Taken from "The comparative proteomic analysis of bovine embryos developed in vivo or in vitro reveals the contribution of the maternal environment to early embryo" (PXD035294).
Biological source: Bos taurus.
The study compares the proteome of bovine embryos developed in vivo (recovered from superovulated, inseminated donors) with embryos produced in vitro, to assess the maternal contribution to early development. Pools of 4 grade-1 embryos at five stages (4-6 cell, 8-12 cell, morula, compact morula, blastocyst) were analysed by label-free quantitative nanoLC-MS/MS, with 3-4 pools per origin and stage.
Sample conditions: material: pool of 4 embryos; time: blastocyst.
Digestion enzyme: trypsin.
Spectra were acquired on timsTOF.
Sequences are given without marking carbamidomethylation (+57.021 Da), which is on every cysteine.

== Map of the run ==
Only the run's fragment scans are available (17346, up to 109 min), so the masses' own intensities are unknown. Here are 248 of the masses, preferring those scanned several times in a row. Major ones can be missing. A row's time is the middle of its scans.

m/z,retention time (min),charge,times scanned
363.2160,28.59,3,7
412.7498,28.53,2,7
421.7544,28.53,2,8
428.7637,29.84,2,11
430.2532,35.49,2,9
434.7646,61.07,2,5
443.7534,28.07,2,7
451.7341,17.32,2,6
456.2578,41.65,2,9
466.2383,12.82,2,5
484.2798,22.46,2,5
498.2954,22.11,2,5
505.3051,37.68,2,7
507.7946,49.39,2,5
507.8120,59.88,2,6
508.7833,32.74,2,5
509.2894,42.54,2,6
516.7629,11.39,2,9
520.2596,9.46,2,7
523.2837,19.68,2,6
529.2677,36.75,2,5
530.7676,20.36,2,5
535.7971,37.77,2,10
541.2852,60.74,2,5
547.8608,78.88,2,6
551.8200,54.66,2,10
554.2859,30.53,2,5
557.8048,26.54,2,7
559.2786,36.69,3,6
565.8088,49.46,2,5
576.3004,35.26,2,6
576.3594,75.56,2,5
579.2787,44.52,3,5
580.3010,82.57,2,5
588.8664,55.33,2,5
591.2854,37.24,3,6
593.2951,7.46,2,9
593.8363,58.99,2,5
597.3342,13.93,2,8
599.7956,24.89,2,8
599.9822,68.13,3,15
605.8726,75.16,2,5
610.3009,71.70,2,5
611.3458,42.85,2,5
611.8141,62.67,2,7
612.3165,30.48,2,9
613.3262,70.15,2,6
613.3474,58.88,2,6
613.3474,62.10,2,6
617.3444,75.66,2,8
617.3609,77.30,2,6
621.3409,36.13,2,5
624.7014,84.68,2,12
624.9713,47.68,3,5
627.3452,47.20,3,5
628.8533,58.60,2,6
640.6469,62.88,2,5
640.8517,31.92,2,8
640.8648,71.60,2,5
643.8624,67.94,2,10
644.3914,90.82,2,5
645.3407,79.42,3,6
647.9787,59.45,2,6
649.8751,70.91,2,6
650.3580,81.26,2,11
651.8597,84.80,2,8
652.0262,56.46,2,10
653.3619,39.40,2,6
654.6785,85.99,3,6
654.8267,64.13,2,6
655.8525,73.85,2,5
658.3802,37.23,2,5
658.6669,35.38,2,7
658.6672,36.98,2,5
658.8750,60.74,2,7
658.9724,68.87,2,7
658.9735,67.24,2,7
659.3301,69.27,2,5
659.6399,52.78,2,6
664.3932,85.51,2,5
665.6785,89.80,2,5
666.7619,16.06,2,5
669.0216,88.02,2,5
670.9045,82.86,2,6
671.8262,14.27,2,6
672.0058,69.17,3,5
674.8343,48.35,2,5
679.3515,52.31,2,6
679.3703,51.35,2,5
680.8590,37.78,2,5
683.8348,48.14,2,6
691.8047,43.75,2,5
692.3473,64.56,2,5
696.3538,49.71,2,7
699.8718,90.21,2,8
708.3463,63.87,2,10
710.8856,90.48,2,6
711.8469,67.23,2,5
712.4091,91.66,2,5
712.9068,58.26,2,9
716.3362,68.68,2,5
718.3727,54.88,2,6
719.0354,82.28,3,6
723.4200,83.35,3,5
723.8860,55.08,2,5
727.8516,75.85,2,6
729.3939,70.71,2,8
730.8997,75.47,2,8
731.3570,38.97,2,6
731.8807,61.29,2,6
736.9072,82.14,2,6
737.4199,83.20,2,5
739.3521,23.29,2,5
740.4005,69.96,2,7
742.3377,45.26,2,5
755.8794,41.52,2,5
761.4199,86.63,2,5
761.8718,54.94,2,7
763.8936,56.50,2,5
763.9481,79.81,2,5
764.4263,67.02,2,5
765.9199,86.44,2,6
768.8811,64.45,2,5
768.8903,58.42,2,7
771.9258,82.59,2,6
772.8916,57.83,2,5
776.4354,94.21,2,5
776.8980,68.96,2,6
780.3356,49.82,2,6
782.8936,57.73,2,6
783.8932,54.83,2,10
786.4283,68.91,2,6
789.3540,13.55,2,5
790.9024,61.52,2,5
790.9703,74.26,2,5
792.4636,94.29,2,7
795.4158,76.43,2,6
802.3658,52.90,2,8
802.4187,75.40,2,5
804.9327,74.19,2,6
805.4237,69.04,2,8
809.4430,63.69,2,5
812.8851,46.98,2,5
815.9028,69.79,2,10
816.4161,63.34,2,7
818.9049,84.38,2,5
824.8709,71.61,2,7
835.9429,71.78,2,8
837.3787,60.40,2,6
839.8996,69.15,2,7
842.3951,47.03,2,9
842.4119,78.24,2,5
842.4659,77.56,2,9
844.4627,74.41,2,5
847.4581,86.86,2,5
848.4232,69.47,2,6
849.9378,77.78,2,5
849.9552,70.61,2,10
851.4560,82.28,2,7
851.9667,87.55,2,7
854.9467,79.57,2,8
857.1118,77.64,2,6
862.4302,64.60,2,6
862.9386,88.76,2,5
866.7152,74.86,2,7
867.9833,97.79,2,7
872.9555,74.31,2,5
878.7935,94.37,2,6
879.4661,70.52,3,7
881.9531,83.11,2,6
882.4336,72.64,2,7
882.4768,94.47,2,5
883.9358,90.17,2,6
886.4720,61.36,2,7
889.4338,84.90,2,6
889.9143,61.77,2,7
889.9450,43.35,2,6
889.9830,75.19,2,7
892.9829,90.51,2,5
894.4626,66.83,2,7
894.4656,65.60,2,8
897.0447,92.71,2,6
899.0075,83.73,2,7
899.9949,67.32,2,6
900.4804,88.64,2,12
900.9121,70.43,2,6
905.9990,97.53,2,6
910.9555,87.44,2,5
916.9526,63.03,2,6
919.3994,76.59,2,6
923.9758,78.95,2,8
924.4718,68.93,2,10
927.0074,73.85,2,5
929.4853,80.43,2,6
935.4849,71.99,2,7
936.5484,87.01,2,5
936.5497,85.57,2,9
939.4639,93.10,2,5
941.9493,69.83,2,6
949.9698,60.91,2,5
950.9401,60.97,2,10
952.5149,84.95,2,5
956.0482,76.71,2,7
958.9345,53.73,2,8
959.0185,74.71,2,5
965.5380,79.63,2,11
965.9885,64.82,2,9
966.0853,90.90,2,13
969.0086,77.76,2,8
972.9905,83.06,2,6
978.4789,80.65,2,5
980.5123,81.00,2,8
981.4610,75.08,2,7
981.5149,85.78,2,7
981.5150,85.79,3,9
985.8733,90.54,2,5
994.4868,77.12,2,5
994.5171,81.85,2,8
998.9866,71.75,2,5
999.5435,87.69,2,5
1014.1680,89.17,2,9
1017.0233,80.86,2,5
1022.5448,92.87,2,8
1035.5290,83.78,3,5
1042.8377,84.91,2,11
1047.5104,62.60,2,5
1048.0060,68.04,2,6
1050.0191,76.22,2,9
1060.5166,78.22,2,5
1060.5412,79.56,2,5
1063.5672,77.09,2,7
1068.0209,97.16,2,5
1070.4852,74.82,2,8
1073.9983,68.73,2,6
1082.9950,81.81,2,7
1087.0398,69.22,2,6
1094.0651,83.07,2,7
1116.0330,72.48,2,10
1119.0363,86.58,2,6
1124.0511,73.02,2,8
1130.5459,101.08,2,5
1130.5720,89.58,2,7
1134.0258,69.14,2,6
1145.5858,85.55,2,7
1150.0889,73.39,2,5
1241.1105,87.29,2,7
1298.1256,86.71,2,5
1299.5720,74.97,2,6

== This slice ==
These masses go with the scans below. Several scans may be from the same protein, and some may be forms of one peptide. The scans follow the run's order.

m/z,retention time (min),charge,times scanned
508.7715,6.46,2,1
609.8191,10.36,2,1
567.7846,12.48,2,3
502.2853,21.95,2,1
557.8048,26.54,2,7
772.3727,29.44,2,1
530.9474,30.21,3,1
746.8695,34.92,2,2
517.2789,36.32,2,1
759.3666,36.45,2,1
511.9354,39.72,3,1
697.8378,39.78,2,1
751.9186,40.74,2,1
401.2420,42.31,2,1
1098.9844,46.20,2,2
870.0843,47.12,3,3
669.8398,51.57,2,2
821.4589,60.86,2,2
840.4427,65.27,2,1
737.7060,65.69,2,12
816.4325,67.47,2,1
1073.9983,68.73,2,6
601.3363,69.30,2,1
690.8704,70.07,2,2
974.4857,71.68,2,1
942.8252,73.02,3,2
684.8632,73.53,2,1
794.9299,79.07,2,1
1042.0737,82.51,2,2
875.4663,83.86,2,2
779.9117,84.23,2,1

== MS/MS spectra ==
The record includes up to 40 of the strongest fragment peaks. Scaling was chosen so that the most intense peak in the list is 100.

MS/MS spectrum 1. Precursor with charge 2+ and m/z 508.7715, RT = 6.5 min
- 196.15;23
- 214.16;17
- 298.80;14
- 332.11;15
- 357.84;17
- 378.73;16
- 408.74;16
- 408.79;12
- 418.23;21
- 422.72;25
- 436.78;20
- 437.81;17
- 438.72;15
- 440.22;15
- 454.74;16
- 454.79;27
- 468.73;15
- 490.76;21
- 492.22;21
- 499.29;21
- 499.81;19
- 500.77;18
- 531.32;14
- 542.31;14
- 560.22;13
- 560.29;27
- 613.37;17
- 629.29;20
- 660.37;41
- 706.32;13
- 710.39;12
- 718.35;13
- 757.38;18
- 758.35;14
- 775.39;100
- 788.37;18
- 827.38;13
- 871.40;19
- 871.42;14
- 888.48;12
First choice: QIDEIRDK (confidence 99%)
Peak assignments:
a2+: 214.16
y3+: 418.23
y4+: 531.32
y5+: 660.37
y6-H2O+: 757.38
y6-NH3+: 758.35
y6+: 775.39
y7+: 888.48

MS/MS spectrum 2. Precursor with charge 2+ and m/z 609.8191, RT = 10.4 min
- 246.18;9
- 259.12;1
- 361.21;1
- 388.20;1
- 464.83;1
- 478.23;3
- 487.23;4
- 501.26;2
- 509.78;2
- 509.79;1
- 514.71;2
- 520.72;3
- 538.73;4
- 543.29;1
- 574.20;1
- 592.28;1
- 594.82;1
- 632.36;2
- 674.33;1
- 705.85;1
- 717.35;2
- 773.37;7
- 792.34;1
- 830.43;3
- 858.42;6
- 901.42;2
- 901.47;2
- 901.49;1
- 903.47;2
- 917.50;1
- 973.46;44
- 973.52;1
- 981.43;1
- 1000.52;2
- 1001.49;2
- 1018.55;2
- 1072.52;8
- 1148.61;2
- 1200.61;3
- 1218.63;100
First choice: AETERSALDVK (confidence 99%)
Peak assignments:
y2+: 246.18
y3+: 361.21
b9-H2O++: 478.23
b9++: 487.23
y9-NH3++: 501.26
y9++: 509.78
y6+: 632.36
b8+: 858.42
y8+: 917.50
b9+: 973.46
y9+: 1018.55
b10+: 1072.52
prec+: 1218.63

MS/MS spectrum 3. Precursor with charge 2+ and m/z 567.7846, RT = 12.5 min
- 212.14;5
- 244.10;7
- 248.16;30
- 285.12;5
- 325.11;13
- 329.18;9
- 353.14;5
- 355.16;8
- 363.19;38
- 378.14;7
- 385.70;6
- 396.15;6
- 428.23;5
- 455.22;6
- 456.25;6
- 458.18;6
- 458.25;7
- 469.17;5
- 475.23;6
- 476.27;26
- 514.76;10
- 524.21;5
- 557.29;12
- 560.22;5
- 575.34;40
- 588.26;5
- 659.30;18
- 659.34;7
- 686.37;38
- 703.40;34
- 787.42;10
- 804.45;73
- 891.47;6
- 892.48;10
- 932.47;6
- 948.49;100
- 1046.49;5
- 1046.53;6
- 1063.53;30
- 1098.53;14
First choice: ADGSTQVIDTK (confidence 99%)
Peak assignments:
b3+: 244.10
y2+: 248.16
internal TQV: 329.18
y3+: 363.19
y4-H2O+: 458.25
y4+: 476.27
b6+: 560.22
y5+: 575.34
b7+: 659.30
y6-NH3+: 686.37
y6+: 703.40
y7-NH3+: 787.42
y7+: 804.45
y8+: 891.47
y9+: 948.49
y10-NH3+: 1046.49
y10+: 1063.53

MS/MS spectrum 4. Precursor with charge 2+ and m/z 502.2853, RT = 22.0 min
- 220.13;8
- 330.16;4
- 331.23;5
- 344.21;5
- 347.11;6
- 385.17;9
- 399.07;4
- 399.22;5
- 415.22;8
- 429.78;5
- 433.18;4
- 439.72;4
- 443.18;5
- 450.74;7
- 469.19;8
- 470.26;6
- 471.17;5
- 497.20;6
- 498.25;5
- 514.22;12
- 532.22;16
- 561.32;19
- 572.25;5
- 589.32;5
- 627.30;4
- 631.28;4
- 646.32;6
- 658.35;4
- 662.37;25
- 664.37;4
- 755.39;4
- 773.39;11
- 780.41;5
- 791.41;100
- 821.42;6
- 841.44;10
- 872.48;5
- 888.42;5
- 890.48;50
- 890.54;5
First choice: IVETTEALK (confidence 99%)
Peak assignments:
internal VET: 330.16
y3+: 331.23
y5+: 561.32
y6+: 662.37
y7-H2O+: 773.39
y7+: 791.41
y8-H2O+: 872.48
y8+: 890.48

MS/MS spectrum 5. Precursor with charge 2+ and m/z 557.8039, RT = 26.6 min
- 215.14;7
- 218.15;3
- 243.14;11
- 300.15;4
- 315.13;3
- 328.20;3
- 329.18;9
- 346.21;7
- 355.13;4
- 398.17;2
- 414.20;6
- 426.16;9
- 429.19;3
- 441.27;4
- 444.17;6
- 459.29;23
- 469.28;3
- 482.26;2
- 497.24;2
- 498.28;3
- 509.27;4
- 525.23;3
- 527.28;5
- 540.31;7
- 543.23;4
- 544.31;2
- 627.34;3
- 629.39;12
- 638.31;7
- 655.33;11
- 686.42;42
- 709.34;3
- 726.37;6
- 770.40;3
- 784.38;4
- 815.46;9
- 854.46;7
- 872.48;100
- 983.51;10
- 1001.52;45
First choice: IEGEGAVLQAK (confidence 99%)
Peak assignments:
a2+: 215.14
y2+: 218.15
b2+: 243.14
b3+: 300.15
internal GEGA: 315.13
y3-H2O+: 328.20
y3-NH3+: 329.18
y3+: 346.21
b4+: 429.19
y4+: 459.29
y6+: 629.39
b7-H2O+: 638.31
y7+: 686.42
y8+: 815.46
y9-H2O+: 854.46
y9+: 872.48
y10-H2O+: 983.51
y10+: 1001.52

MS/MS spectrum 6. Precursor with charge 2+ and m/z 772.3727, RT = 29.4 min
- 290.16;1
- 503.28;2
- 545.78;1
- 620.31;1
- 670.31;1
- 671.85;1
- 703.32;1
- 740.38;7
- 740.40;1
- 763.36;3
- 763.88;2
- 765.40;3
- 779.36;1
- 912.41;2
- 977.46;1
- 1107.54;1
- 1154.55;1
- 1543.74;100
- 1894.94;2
First choice: HGLETQVM(ox)ELQDK (confidence 90%)
Peak assignments:
b3-H2O+: 290.16
y4+: 503.28
prec-CH4SO++: 740.38
prec-H2O++: 763.36
b7+: 765.40
y6+: 779.36
b8+: 912.41
y9+: 1107.54
b10+: 1154.55
prec+: 1543.74

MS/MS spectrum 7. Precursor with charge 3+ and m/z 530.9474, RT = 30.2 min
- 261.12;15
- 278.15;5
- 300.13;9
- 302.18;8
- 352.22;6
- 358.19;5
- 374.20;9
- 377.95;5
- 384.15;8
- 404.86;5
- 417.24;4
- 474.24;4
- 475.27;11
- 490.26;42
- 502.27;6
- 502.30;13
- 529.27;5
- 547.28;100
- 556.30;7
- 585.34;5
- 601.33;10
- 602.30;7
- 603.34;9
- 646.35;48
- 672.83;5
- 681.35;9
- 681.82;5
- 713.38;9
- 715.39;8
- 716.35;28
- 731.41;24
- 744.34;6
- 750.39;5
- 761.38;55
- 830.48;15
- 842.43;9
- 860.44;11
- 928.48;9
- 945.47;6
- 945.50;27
First choice: TKPYIQVDVGGGQTK (confidence 90%)
Peak assignments:
internal PY: 261.12
internal GGGQ: 300.13
b5++: 302.18
internal PYI: 374.20
b4+: 490.26
internal KPYI: 502.30
y6-H2O+: 529.27
y6+: 547.28
b5-H2O+: 585.34
internal PYIQV: 601.33
b5+: 603.34
y7+: 646.35
y13-NH3++: 672.83
y13++: 681.35
b6-H2O+: 713.38
internal PYIQVD: 716.35
b6+: 731.41
y8-NH3+: 744.34
y8+: 761.38
b7+: 830.48
y9-H2O+: 842.43
y9+: 860.44
b8-NH3+: 928.48
b8+: 945.50

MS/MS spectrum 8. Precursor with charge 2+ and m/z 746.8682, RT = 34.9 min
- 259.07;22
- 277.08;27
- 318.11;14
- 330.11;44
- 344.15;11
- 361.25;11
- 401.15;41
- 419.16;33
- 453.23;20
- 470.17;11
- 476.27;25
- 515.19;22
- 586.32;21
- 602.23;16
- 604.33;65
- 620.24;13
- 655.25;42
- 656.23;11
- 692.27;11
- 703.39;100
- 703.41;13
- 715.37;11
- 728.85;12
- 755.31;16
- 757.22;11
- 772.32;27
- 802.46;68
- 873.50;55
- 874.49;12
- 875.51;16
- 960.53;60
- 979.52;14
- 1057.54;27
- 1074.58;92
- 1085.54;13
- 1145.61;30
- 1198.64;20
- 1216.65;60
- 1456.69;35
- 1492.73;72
First choice: EM(ox)AANSAVVQDITK (confidence 99%)
Peak assignments:
b2-H2O+: 259.07
b2+: 277.08
b3-H2O+: 330.11
internal AANS: 344.15
y3+: 361.25
b4-H2O+: 401.15
b4+: 419.16
y4+: 476.27
b5-H2O+: 515.19
y5-H2O+: 586.32
b6-H2O+: 602.23
y5+: 604.33
b6+: 620.24
y6+: 703.39
b8-H2O+: 772.32
y7+: 802.46
y8+: 873.50
y9+: 960.53
y10-NH3+: 1057.54
y10+: 1074.58
y11+: 1145.61
y12-H2O+: 1198.64
y12+: 1216.65
prec+: 1492.73

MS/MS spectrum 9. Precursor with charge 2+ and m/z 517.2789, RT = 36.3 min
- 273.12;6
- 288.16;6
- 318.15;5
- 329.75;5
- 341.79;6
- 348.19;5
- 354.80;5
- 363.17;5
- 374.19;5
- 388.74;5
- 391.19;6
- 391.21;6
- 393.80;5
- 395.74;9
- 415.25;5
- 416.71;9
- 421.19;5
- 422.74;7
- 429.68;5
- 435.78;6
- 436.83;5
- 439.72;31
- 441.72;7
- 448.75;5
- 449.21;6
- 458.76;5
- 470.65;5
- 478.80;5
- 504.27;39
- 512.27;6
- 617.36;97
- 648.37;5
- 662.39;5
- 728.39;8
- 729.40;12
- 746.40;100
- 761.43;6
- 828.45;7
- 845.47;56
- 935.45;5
First choice: STVELLTDR (confidence 99%)
Peak assignments:
y2-NH3+: 273.12
b3+: 288.16
y3+: 391.19
y4+: 504.27
b5-H2O+: 512.27
y5+: 617.36
y6-H2O+: 728.39
y6+: 746.40
y7-NH3+: 828.45
y7+: 845.47

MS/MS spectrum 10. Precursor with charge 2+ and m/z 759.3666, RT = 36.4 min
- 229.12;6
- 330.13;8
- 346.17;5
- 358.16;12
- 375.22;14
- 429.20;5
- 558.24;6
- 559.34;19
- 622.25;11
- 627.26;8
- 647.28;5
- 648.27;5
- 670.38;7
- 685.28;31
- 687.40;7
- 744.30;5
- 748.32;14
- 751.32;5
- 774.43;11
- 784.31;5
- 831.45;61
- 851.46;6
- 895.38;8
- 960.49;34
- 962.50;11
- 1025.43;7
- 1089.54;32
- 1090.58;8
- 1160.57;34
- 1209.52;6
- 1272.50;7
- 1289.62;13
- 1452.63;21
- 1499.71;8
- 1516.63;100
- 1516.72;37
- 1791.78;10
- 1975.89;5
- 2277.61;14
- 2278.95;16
First choice: VEEAEEGSQALDLK (confidence 99%)
Peak assignments:
b2+: 229.12
internal EEA: 330.13
b3+: 358.16
y3+: 375.22
b4+: 429.20
b5+: 558.24
y5+: 559.34
y6-NH3+: 670.38
y6+: 687.40
b7+: 744.30
y7+: 774.43
y8+: 831.45
y9+: 960.49
y10+: 1089.54
y11+: 1160.57
y12+: 1289.62

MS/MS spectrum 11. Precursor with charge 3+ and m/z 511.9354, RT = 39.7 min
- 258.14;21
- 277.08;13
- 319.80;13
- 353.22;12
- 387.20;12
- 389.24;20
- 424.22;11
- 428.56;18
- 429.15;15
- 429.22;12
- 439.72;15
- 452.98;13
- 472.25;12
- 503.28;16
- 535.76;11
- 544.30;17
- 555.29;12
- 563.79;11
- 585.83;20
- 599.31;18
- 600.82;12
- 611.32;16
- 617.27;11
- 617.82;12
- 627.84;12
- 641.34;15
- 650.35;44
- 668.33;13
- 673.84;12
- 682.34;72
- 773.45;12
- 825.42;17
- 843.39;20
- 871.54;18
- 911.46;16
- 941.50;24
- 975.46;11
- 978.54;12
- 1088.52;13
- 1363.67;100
First choice: GIEM(ox)SEVRLNLEK (confidence 99%)
Peak assignments:
y2-H2O+: 258.14
y3+: 389.24
internal SEVR: 472.25
y4+: 503.28
y9++: 544.30
y10-CH4SO++: 585.83
y10++: 617.82
y11-CH4SO++: 650.35
y11-NH3++: 673.84
y11++: 682.34
y7+: 871.54
y11+: 1363.67

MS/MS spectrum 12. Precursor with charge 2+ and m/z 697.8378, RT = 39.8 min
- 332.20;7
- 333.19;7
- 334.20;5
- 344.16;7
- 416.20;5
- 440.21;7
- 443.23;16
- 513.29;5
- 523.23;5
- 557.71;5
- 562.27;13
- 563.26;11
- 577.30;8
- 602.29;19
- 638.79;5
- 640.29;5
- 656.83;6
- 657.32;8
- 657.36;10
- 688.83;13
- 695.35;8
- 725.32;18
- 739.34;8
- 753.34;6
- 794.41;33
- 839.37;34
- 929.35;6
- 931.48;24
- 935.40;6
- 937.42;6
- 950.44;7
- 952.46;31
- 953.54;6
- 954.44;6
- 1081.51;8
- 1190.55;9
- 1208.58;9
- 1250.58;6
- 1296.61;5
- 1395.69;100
First choice: VSQQLNYNDWK (confidence 99%)
Peak assignments:
internal SQQ: 344.16
b4+: 443.23
y4+: 562.27
prec-H2O++: 688.83
y5+: 725.32
y6+: 839.37
y7+: 952.46
y9-H2O+: 1190.55
y9+: 1208.58

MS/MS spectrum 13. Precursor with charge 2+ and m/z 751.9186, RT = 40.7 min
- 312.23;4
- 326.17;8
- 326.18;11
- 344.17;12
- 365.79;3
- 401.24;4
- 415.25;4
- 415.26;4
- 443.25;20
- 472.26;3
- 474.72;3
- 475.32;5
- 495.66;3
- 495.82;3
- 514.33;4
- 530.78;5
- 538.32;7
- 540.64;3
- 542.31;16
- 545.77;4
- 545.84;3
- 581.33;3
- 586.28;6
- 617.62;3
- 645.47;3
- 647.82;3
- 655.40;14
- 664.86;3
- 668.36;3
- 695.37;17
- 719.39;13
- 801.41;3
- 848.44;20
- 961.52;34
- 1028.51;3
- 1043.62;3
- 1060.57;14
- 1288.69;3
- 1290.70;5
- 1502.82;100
First choice: ITEVVLEEDVTKK (confidence 99%)
Peak assignments:
internal VVL: 312.23
b3-H2O+: 326.18
b3+: 344.17
a4+: 415.25
b4+: 443.25
y8-H2O++: 472.26
y4+: 475.32
b5+: 542.31
b6+: 655.40
y12++: 695.37
y6+: 719.39
y7+: 848.44
y8+: 961.52
b9+: 1028.51
y9+: 1060.57
y11+: 1288.69
prec+: 1502.82

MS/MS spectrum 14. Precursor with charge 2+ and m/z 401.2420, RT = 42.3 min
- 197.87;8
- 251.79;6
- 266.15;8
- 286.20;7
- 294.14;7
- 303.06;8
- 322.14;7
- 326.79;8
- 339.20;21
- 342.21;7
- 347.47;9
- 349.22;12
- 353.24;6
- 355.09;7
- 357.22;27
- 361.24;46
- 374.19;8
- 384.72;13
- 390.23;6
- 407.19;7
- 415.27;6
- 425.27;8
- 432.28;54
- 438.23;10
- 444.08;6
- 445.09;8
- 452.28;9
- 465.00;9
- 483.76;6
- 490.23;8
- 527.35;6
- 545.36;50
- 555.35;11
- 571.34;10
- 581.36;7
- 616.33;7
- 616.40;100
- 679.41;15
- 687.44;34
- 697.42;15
First choice: QQLVVSK (confidence 30%)
Peak assignments:
a3+: 342.21
y4+: 432.28
y5-H2O+: 527.35
y5+: 545.36

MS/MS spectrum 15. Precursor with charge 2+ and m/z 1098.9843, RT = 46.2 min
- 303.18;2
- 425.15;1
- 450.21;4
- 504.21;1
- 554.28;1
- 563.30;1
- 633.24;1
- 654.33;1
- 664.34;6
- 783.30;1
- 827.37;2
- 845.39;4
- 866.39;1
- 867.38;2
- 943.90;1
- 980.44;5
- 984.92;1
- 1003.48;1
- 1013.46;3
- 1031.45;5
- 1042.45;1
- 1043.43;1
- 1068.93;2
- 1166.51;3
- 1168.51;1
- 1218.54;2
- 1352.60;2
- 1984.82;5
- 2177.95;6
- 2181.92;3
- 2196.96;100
First choice: LVTSGEEEWGENSDTIM(ox)QR (confidence 99%)
Peak assignments:
y2+: 303.18
y3+: 450.21
y4+: 563.30
y5+: 664.34
b8-H2O+: 827.37
b8+: 845.39
y7+: 866.39
y8+: 980.44
b9-H2O+: 1013.46
b9+: 1031.45
y18++: 1042.45
y10+: 1166.51
y11+: 1352.60
y17+: 1984.82
prec+: 2196.96

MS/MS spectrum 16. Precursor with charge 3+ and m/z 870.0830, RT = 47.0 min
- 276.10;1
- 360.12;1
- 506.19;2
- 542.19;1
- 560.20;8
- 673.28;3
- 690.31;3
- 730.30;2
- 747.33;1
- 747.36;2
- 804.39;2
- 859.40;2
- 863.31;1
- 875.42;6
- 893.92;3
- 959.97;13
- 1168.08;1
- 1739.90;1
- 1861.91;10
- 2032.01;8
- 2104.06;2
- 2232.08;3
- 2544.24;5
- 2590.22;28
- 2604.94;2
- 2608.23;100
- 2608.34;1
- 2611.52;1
First choice: QM(ox)TEALGPSTIRDM(diox)AVAGPEMQVK (confidence 20%); or QM(ox)TEALGPSTIRDMAVAGPEM(diox)QVK (confidence 15%)
Positional isomers that this scan does not fully resolve.
Peak assignments for the first candidate:
b2+: 276.10
b3-NH3+: 360.12
b4+: 506.19
b5-NH3+: 560.20
b6-NH3+: 673.28
b6+: 690.31
b7-NH3+: 730.30
b7+: 747.33
b16++: 875.42
y18++: 959.97
y17+: 1861.91
y19+: 2032.01
y21+: 2232.08
prec+: 2608.23

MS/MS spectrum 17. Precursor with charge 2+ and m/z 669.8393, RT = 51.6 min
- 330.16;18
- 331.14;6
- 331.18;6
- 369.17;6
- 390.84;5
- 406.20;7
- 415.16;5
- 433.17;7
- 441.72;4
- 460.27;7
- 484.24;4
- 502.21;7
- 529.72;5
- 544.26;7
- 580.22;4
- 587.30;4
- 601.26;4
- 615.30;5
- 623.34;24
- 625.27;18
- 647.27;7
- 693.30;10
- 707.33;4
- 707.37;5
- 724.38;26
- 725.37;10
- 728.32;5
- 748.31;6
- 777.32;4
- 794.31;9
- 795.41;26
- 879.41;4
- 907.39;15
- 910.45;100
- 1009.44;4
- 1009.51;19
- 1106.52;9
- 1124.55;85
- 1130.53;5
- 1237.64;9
First choice: TLDVDATYEIAK (confidence 99%)
Peak assignments:
b3+: 330.16
internal YEI: 406.20
y4+: 460.27
b5+: 544.26
a6+: 587.30
b6+: 615.30
y5+: 623.34
y6+: 724.38
y7+: 795.41
b8+: 879.41
y8+: 910.45
y9+: 1009.51
y10-H2O+: 1106.52
y10+: 1124.55

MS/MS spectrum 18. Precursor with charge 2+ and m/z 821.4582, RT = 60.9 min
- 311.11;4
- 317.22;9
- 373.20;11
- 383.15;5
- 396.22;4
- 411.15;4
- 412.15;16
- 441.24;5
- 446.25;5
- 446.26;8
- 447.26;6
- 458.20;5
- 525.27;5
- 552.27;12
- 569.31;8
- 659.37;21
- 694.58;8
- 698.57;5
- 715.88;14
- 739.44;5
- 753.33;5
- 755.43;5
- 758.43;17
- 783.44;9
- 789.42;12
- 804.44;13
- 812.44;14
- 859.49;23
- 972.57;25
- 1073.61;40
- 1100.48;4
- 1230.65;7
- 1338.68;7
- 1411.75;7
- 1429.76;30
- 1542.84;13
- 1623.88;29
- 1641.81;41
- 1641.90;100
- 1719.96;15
First choice: VLGGNQTLTVNVEGIK (confidence 99%)
Peak assignments:
y3+: 317.22
y4+: 446.26
b6-NH3+: 552.27
b6+: 569.31
y6+: 659.37
y7+: 758.43
b8+: 783.44
prec-H2O++: 812.44
y8+: 859.49
y9+: 972.57
y10+: 1073.61
y14-H2O+: 1411.75
y14+: 1429.76
y15+: 1542.84
prec+: 1641.90

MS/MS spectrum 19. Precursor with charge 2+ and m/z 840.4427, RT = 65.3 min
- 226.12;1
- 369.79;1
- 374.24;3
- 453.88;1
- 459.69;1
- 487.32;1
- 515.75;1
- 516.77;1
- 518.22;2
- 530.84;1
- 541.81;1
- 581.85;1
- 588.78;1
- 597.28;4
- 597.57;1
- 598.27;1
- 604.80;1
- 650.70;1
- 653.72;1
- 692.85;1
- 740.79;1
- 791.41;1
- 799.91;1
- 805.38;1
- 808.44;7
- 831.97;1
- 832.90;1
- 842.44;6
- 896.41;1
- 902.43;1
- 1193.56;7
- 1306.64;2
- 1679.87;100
First choice: M(ox)AALDREVQYLLNK (confidence 90%)
Peak assignments:
b3-CH4SO+: 226.12
y3+: 374.24
y4+: 487.32
b9++: 515.75
b10++: 597.28
prec-CH4SO++: 808.44
b8+: 902.43
b10+: 1193.56
b11+: 1306.64
prec+: 1679.87

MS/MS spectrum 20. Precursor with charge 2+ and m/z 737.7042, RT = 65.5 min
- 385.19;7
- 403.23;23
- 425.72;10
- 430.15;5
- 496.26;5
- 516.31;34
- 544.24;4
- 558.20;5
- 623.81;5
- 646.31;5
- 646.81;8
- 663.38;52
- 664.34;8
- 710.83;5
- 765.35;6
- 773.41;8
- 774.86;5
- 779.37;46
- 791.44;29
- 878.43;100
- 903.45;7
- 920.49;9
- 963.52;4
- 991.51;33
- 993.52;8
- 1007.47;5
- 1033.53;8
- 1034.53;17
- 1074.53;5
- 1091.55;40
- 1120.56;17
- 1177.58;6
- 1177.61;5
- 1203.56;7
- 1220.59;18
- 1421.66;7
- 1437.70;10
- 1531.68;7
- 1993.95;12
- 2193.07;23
First choice: no reliable match

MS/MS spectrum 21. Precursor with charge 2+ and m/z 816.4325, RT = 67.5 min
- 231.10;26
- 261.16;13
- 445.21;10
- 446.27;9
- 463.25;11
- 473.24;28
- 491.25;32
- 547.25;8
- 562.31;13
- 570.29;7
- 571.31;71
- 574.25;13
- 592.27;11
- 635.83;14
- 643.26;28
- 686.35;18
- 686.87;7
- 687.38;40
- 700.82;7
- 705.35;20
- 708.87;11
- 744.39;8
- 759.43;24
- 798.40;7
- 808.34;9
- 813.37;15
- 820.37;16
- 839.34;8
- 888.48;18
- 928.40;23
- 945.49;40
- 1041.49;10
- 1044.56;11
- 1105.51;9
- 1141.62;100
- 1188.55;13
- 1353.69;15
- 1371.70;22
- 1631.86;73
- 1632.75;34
First choice: FITEPVGEAEIGTLR (confidence 99%)
Peak assignments:
internal TE: 231.10
b2+: 261.16
y4+: 446.27
a4+: 463.25
b4-H2O+: 473.24
b4+: 491.25
y11-H2O++: 562.31
b5-H2O+: 570.29
y11++: 571.31
y12++: 635.83
y13++: 686.35
b7+: 744.39
y7+: 759.43
y8+: 888.48
y9+: 945.49
y10+: 1044.56
y11+: 1141.62
y13-H2O+: 1353.69
y13+: 1371.70
prec+: 1631.86

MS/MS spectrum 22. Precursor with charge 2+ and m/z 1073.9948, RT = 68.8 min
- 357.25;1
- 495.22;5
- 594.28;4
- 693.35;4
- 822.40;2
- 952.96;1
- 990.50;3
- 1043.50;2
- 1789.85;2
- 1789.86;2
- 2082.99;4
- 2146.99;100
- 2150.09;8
First choice: DELHVVEAEAM(ox)NYEGSPIK (confidence 90%)
Peak assignments:
y3+: 357.25
b4+: 495.22
b5+: 594.28
b6+: 693.35
b7+: 822.40
y16+: 1789.85
prec+: 2146.99

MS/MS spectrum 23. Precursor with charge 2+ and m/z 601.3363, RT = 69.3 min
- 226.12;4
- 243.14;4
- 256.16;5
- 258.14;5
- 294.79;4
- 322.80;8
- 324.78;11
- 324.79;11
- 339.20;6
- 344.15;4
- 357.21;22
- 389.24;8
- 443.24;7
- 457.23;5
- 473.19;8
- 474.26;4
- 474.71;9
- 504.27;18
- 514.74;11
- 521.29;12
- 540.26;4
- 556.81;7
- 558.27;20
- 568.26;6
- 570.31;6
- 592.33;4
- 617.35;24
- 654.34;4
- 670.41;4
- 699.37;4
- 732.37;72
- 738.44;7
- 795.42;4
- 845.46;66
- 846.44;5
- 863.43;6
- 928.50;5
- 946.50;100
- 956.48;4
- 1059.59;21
First choice: AALTLDLDLEK (confidence 99%)
Peak assignments:
b3+: 256.16
y2-H2O+: 258.14
b4-H2O+: 339.20
b4+: 357.21
y3+: 389.24
internal LTLD: 443.24
internal LDLD: 457.23
y4+: 504.27
y9-H2O++: 521.29
y10-H2O++: 556.81
prec-H2O++: 592.33
y5+: 617.35
y6+: 732.37
b8-H2O+: 795.42
y7+: 845.46
y8-H2O+: 928.50
y8+: 946.50
y9+: 1059.59

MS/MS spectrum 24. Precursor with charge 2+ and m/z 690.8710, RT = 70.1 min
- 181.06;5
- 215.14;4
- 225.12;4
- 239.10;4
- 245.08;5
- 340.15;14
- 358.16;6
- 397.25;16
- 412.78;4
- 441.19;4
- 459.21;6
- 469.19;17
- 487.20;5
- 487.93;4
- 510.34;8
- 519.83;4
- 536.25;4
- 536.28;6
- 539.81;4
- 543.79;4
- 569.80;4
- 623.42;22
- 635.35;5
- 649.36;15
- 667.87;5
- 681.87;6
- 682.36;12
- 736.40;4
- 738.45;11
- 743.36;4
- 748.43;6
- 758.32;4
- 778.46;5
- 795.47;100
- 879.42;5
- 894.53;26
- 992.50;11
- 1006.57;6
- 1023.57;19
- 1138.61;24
First choice: EIDEVGDLLHLK (confidence 99%)
Peak assignments:
a2+: 215.14
b2-H2O+: 225.12
internal DE: 245.08
b3-H2O+: 340.15
b3+: 358.16
y3+: 397.25
a4+: 459.21
b4-H2O+: 469.19
b4+: 487.20
y4+: 510.34
y10++: 569.80
y5+: 623.42
prec-H2O++: 681.87
prec-NH3++: 682.36
y6+: 738.45
b7+: 758.32
y7-NH3+: 778.46
y7+: 795.47
y8+: 894.53
y9-NH3+: 1006.57
y9+: 1023.57
y10+: 1138.61

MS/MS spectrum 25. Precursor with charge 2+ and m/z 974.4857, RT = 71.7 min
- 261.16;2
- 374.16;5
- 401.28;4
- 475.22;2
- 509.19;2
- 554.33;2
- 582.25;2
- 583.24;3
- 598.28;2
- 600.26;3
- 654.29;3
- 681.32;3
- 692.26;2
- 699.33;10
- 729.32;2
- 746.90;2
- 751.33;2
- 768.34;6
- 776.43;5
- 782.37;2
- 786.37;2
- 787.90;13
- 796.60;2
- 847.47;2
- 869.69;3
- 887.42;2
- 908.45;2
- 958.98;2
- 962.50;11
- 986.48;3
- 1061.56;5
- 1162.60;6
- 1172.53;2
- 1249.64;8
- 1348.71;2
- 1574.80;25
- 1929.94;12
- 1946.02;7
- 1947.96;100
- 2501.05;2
First choice: TGNTPEVSTVDAM(ox)LDLIR (confidence 99%)
Peak assignments:
b4+: 374.16
y3+: 401.28
b6-H2O+: 582.25
b6-NH3+: 583.24
b6+: 600.26
b7-H2O+: 681.32
b7+: 699.33
b8-H2O+: 768.34
y6+: 776.43
b8+: 786.37
y14++: 787.90
y7+: 847.47
b9+: 887.42
y8+: 962.50
b10+: 986.48
y9+: 1061.56
y10+: 1162.60
b12+: 1172.53
y11+: 1249.64
y12+: 1348.71
y14+: 1574.80
prec+: 1947.96

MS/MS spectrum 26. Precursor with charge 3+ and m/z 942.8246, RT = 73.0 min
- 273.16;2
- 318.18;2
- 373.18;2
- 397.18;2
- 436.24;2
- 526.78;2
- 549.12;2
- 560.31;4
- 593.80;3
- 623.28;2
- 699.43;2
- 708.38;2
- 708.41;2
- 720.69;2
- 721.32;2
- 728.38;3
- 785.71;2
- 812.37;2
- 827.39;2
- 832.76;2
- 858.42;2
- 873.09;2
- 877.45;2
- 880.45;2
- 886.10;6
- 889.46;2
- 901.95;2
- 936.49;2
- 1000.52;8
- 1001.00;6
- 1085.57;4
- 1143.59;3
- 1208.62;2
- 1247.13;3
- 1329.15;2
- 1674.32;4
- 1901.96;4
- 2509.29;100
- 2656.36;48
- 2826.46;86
First choice: AVFPQNGLVVSSVDVQSVEPVDQRTR (confidence 60%)
Peak assignments:
b3+: 318.18
internal FPQ: 373.18
internal PQNG: 397.18
y7++: 436.24
y4+: 560.31
y10++: 593.80
y8+: 1000.52
y20++: 1085.57
y23+: 2509.29
y24+: 2656.36
prec+: 2826.46

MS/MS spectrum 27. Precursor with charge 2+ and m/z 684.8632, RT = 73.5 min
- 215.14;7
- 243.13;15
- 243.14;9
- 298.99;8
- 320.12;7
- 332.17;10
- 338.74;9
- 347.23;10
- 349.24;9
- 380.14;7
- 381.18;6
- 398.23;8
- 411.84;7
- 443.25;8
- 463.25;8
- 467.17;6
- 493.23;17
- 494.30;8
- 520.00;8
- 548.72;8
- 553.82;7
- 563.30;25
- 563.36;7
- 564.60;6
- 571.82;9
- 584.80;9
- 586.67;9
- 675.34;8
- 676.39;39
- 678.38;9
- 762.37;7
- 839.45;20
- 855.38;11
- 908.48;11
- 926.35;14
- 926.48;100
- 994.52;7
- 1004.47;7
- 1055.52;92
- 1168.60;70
First choice: SILESYLTDSIK (confidence 99%)
Peak assignments:
internal LT: 215.14
internal LE: 243.13
y3+: 347.23
internal ESY: 380.14
b4+: 443.25
y5+: 563.30
y10++: 584.80
y6+: 676.39
y7+: 839.45
y8-H2O+: 908.48
y8+: 926.48
y9+: 1055.52
y10+: 1168.60

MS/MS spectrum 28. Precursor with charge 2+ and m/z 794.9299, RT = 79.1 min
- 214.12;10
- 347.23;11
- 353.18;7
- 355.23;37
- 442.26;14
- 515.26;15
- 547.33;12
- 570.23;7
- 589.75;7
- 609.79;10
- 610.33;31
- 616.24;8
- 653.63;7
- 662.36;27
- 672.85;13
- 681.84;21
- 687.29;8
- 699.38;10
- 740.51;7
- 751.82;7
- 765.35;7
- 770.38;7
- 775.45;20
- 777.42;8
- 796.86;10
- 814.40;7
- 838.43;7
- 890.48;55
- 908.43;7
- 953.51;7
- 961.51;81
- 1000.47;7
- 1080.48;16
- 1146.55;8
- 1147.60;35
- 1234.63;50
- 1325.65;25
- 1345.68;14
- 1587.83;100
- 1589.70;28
First choice: ILQSWADLDSLTVK (confidence 99%)
Peak assignments:
y3+: 347.23
b3+: 355.23
b4+: 442.26
internal LQSW: 515.26
y5+: 547.33
b5-H2O+: 610.33
y6+: 662.36
y12-H2O++: 672.85
y12++: 681.84
b6+: 699.38
y7+: 775.45
b7+: 814.40
y8+: 890.48
y9+: 961.51
y10+: 1147.60
y11+: 1234.63
b12-H2O+: 1325.65
y12-NH3+: 1345.68

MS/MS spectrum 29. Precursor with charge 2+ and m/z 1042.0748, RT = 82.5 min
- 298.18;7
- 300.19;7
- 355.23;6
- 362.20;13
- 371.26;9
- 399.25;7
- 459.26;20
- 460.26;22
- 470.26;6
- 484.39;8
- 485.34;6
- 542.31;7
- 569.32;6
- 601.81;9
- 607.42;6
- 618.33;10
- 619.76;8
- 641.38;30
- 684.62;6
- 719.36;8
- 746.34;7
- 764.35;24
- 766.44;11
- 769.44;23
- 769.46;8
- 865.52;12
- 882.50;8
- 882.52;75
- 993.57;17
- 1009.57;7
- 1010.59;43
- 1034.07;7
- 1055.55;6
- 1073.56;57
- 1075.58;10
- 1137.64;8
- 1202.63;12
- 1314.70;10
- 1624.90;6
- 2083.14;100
First choice: VSLVLEQLQPLVM(ox)ASPGSAK (confidence 90%)
Peak assignments:
b3+: 300.19
y4+: 362.20
b4+: 399.25
y5+: 459.26
internal VLEQ: 470.26
b6+: 641.38
y8-H2O+: 746.34
y8+: 764.35
b7+: 769.44
b8+: 882.52
b9-NH3+: 993.57
b9+: 1010.59
y11-H2O+: 1055.55
y11+: 1073.56
y13+: 1314.70
b15+: 1624.90
prec+: 2083.14

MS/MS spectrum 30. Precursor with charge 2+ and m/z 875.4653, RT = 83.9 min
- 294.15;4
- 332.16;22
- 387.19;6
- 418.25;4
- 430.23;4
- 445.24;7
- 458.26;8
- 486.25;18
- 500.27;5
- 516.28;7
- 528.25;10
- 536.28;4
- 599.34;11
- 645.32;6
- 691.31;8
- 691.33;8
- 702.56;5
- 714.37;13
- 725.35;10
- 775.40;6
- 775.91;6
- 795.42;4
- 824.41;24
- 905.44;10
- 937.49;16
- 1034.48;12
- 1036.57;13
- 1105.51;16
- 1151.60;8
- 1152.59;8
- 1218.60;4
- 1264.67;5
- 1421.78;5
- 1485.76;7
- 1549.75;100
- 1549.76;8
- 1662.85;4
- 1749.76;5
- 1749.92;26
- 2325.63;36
First choice: VTEGVLDVIVYASAADK (confidence 99%)
Peak assignments:
b4+: 387.19
a5+: 458.26
b5+: 486.25
b6+: 599.34
b7+: 714.37
y7+: 725.35
y15++: 775.40
y15++ isotope: 775.91
b8-H2O+: 795.42
y8+: 824.41
y9+: 937.49
y10+: 1036.57
y11+: 1151.60
y11+ isotope: 1152.59
y12+: 1264.67
prec+: 1749.92
Probably co-isolated: SIPAYLAETLYYAM(ox)K (2+), giving y4+ 528.25, y5+ 691.31, y7+ 905.44, y8+ 1034.48, y9+ 1105.51, y10+ 1218.60, y13+ 1549.75

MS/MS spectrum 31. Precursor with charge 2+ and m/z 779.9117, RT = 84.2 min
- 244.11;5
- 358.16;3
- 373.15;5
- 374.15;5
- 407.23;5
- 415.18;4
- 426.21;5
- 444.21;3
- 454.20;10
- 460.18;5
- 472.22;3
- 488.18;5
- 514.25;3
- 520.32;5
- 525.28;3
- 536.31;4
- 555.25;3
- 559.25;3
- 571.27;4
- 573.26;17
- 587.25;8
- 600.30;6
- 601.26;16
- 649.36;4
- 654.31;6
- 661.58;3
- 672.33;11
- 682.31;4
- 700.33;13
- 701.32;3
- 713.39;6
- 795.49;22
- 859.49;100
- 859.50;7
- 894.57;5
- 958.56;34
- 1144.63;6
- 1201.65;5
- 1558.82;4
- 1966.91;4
First choice: LDEGWVPLEIM(ox)IK (confidence 99%)
Peak assignments:
b3+: 358.16
internal EGW: 373.15
y3+: 407.23
b4+: 415.18
internal EGWV: 472.22
internal DEGW: 488.18
y4+: 520.32
a5+: 573.26
internal PLEIM(ox): 600.30
b5+: 601.26
y5+: 649.36
a6+: 672.33
b6-H2O+: 682.31
b6+: 700.33
internal PLEIM(ox)I: 713.39
y7-CH4SO+: 795.49
y7+: 859.50
y8-CH4SO+: 894.57
y8+: 958.56
y9+: 1144.63
y10+: 1201.65
prec+: 1558.82

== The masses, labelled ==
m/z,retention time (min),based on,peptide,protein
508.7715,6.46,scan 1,QIDEIRDK,RAD50
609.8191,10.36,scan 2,AETERSALDVK,RACGAP1
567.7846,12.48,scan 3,ADGSTQVIDTK,DLD
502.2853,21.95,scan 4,IVETTEALK,AKAP12
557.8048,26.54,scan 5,IEGEGAVLQAK,MVP
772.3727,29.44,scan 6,HGLETQVM(ox)ELQDK,CGN
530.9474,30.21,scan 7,TKPYIQVDVGGGQTK,HSPA5
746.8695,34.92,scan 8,EM(ox)AANSAVVQDITK,AKAP12
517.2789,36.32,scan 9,STVELLTDR,CGN
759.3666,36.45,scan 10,VEEAEEGSQALDLK,AKAP12
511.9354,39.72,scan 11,GIEM(ox)SEVRLNLEK,DLD
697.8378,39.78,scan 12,VSQQLNYNDWK,Envelope protein syncytin-rum1 (A0ABI0P474)
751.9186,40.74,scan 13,ITEVVLEEDVTKK,AKAP12
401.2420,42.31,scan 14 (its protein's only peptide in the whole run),QQLVVSK (only a guess),"KLHL9 (or a close relative), if the peptide is right (rests on one peptide)"
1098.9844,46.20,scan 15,LVTSGEEEWGENSDTIM(ox)QR,LIG1
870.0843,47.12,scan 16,QM(ox)TEALGPSTIRDM(diox)AVAGPEMQVK (only a guess),"MVP, if the peptide is right"
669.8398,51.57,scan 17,TLDVDATYEIAK,LIG1
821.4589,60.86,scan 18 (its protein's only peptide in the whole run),VLGGNQTLTVNVEGIK,NUP54 (rests on one peptide)
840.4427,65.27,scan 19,M(ox)AALDREVQYLLNK,HYOU1
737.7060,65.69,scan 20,not assigned,-
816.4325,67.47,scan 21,FITEPVGEAEIGTLR,CGN
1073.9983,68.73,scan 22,DELHVVEAEAM(ox)NYEGSPIK,NPM1
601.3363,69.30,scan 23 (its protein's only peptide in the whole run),AALTLDLDLEK,SLC29A2 (rests on one peptide)
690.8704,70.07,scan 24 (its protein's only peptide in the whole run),EIDEVGDLLHLK,SPTLC2 (rests on one peptide)
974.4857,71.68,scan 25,TGNTPEVSTVDAM(ox)LDLIR,SLC1A1
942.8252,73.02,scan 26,AVFPQNGLVVSSVDVQSVEPVDQRTR (uncertain),"MVP, if the peptide is right"
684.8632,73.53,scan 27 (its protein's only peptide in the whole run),SILESYLTDSIK,RAB7B (rests on one peptide)
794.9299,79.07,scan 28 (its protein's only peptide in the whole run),ILQSWADLDSLTVK,MOCS3 (rests on one peptide)
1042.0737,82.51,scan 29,VSLVLEQLQPLVM(ox)ASPGSAK,CGN
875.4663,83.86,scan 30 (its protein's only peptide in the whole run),VTEGVLDVIVYASAADK,RBM47 (rests on one peptide)
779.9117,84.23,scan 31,LDEGWVPLEIM(ox)IK,SSB

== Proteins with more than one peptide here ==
- Scans 3 and 11: 2 peptides of Dihydrolipoyl dehydrogenase, mitochondrial (DLD, F1N206). These scans cover residues 110-122 and 167-177 of its 509 residues.
- Scans 4, 8, 10 and 13: 4 peptides of A-kinase anchoring protein 12 (AKAP12, A0A3Q1MSB2). These scans cover residues 109-122, 1041-1054, 1262-1274 and 1398-1406 of its 1740 residues.
- Scans 6, 9, 21 and 29: 4 peptides of Cingulin (CGN, F1MYN2). These scans cover residues 37-51, 348-367, 448-460 and 989-997 of its 1209 residues.
- Scans 15 and 17: 2 peptides of DNA ligase (LIG1, A0A3S5ZPU0). These scans cover residues 137-155 and 875-886 of its 1068 residues.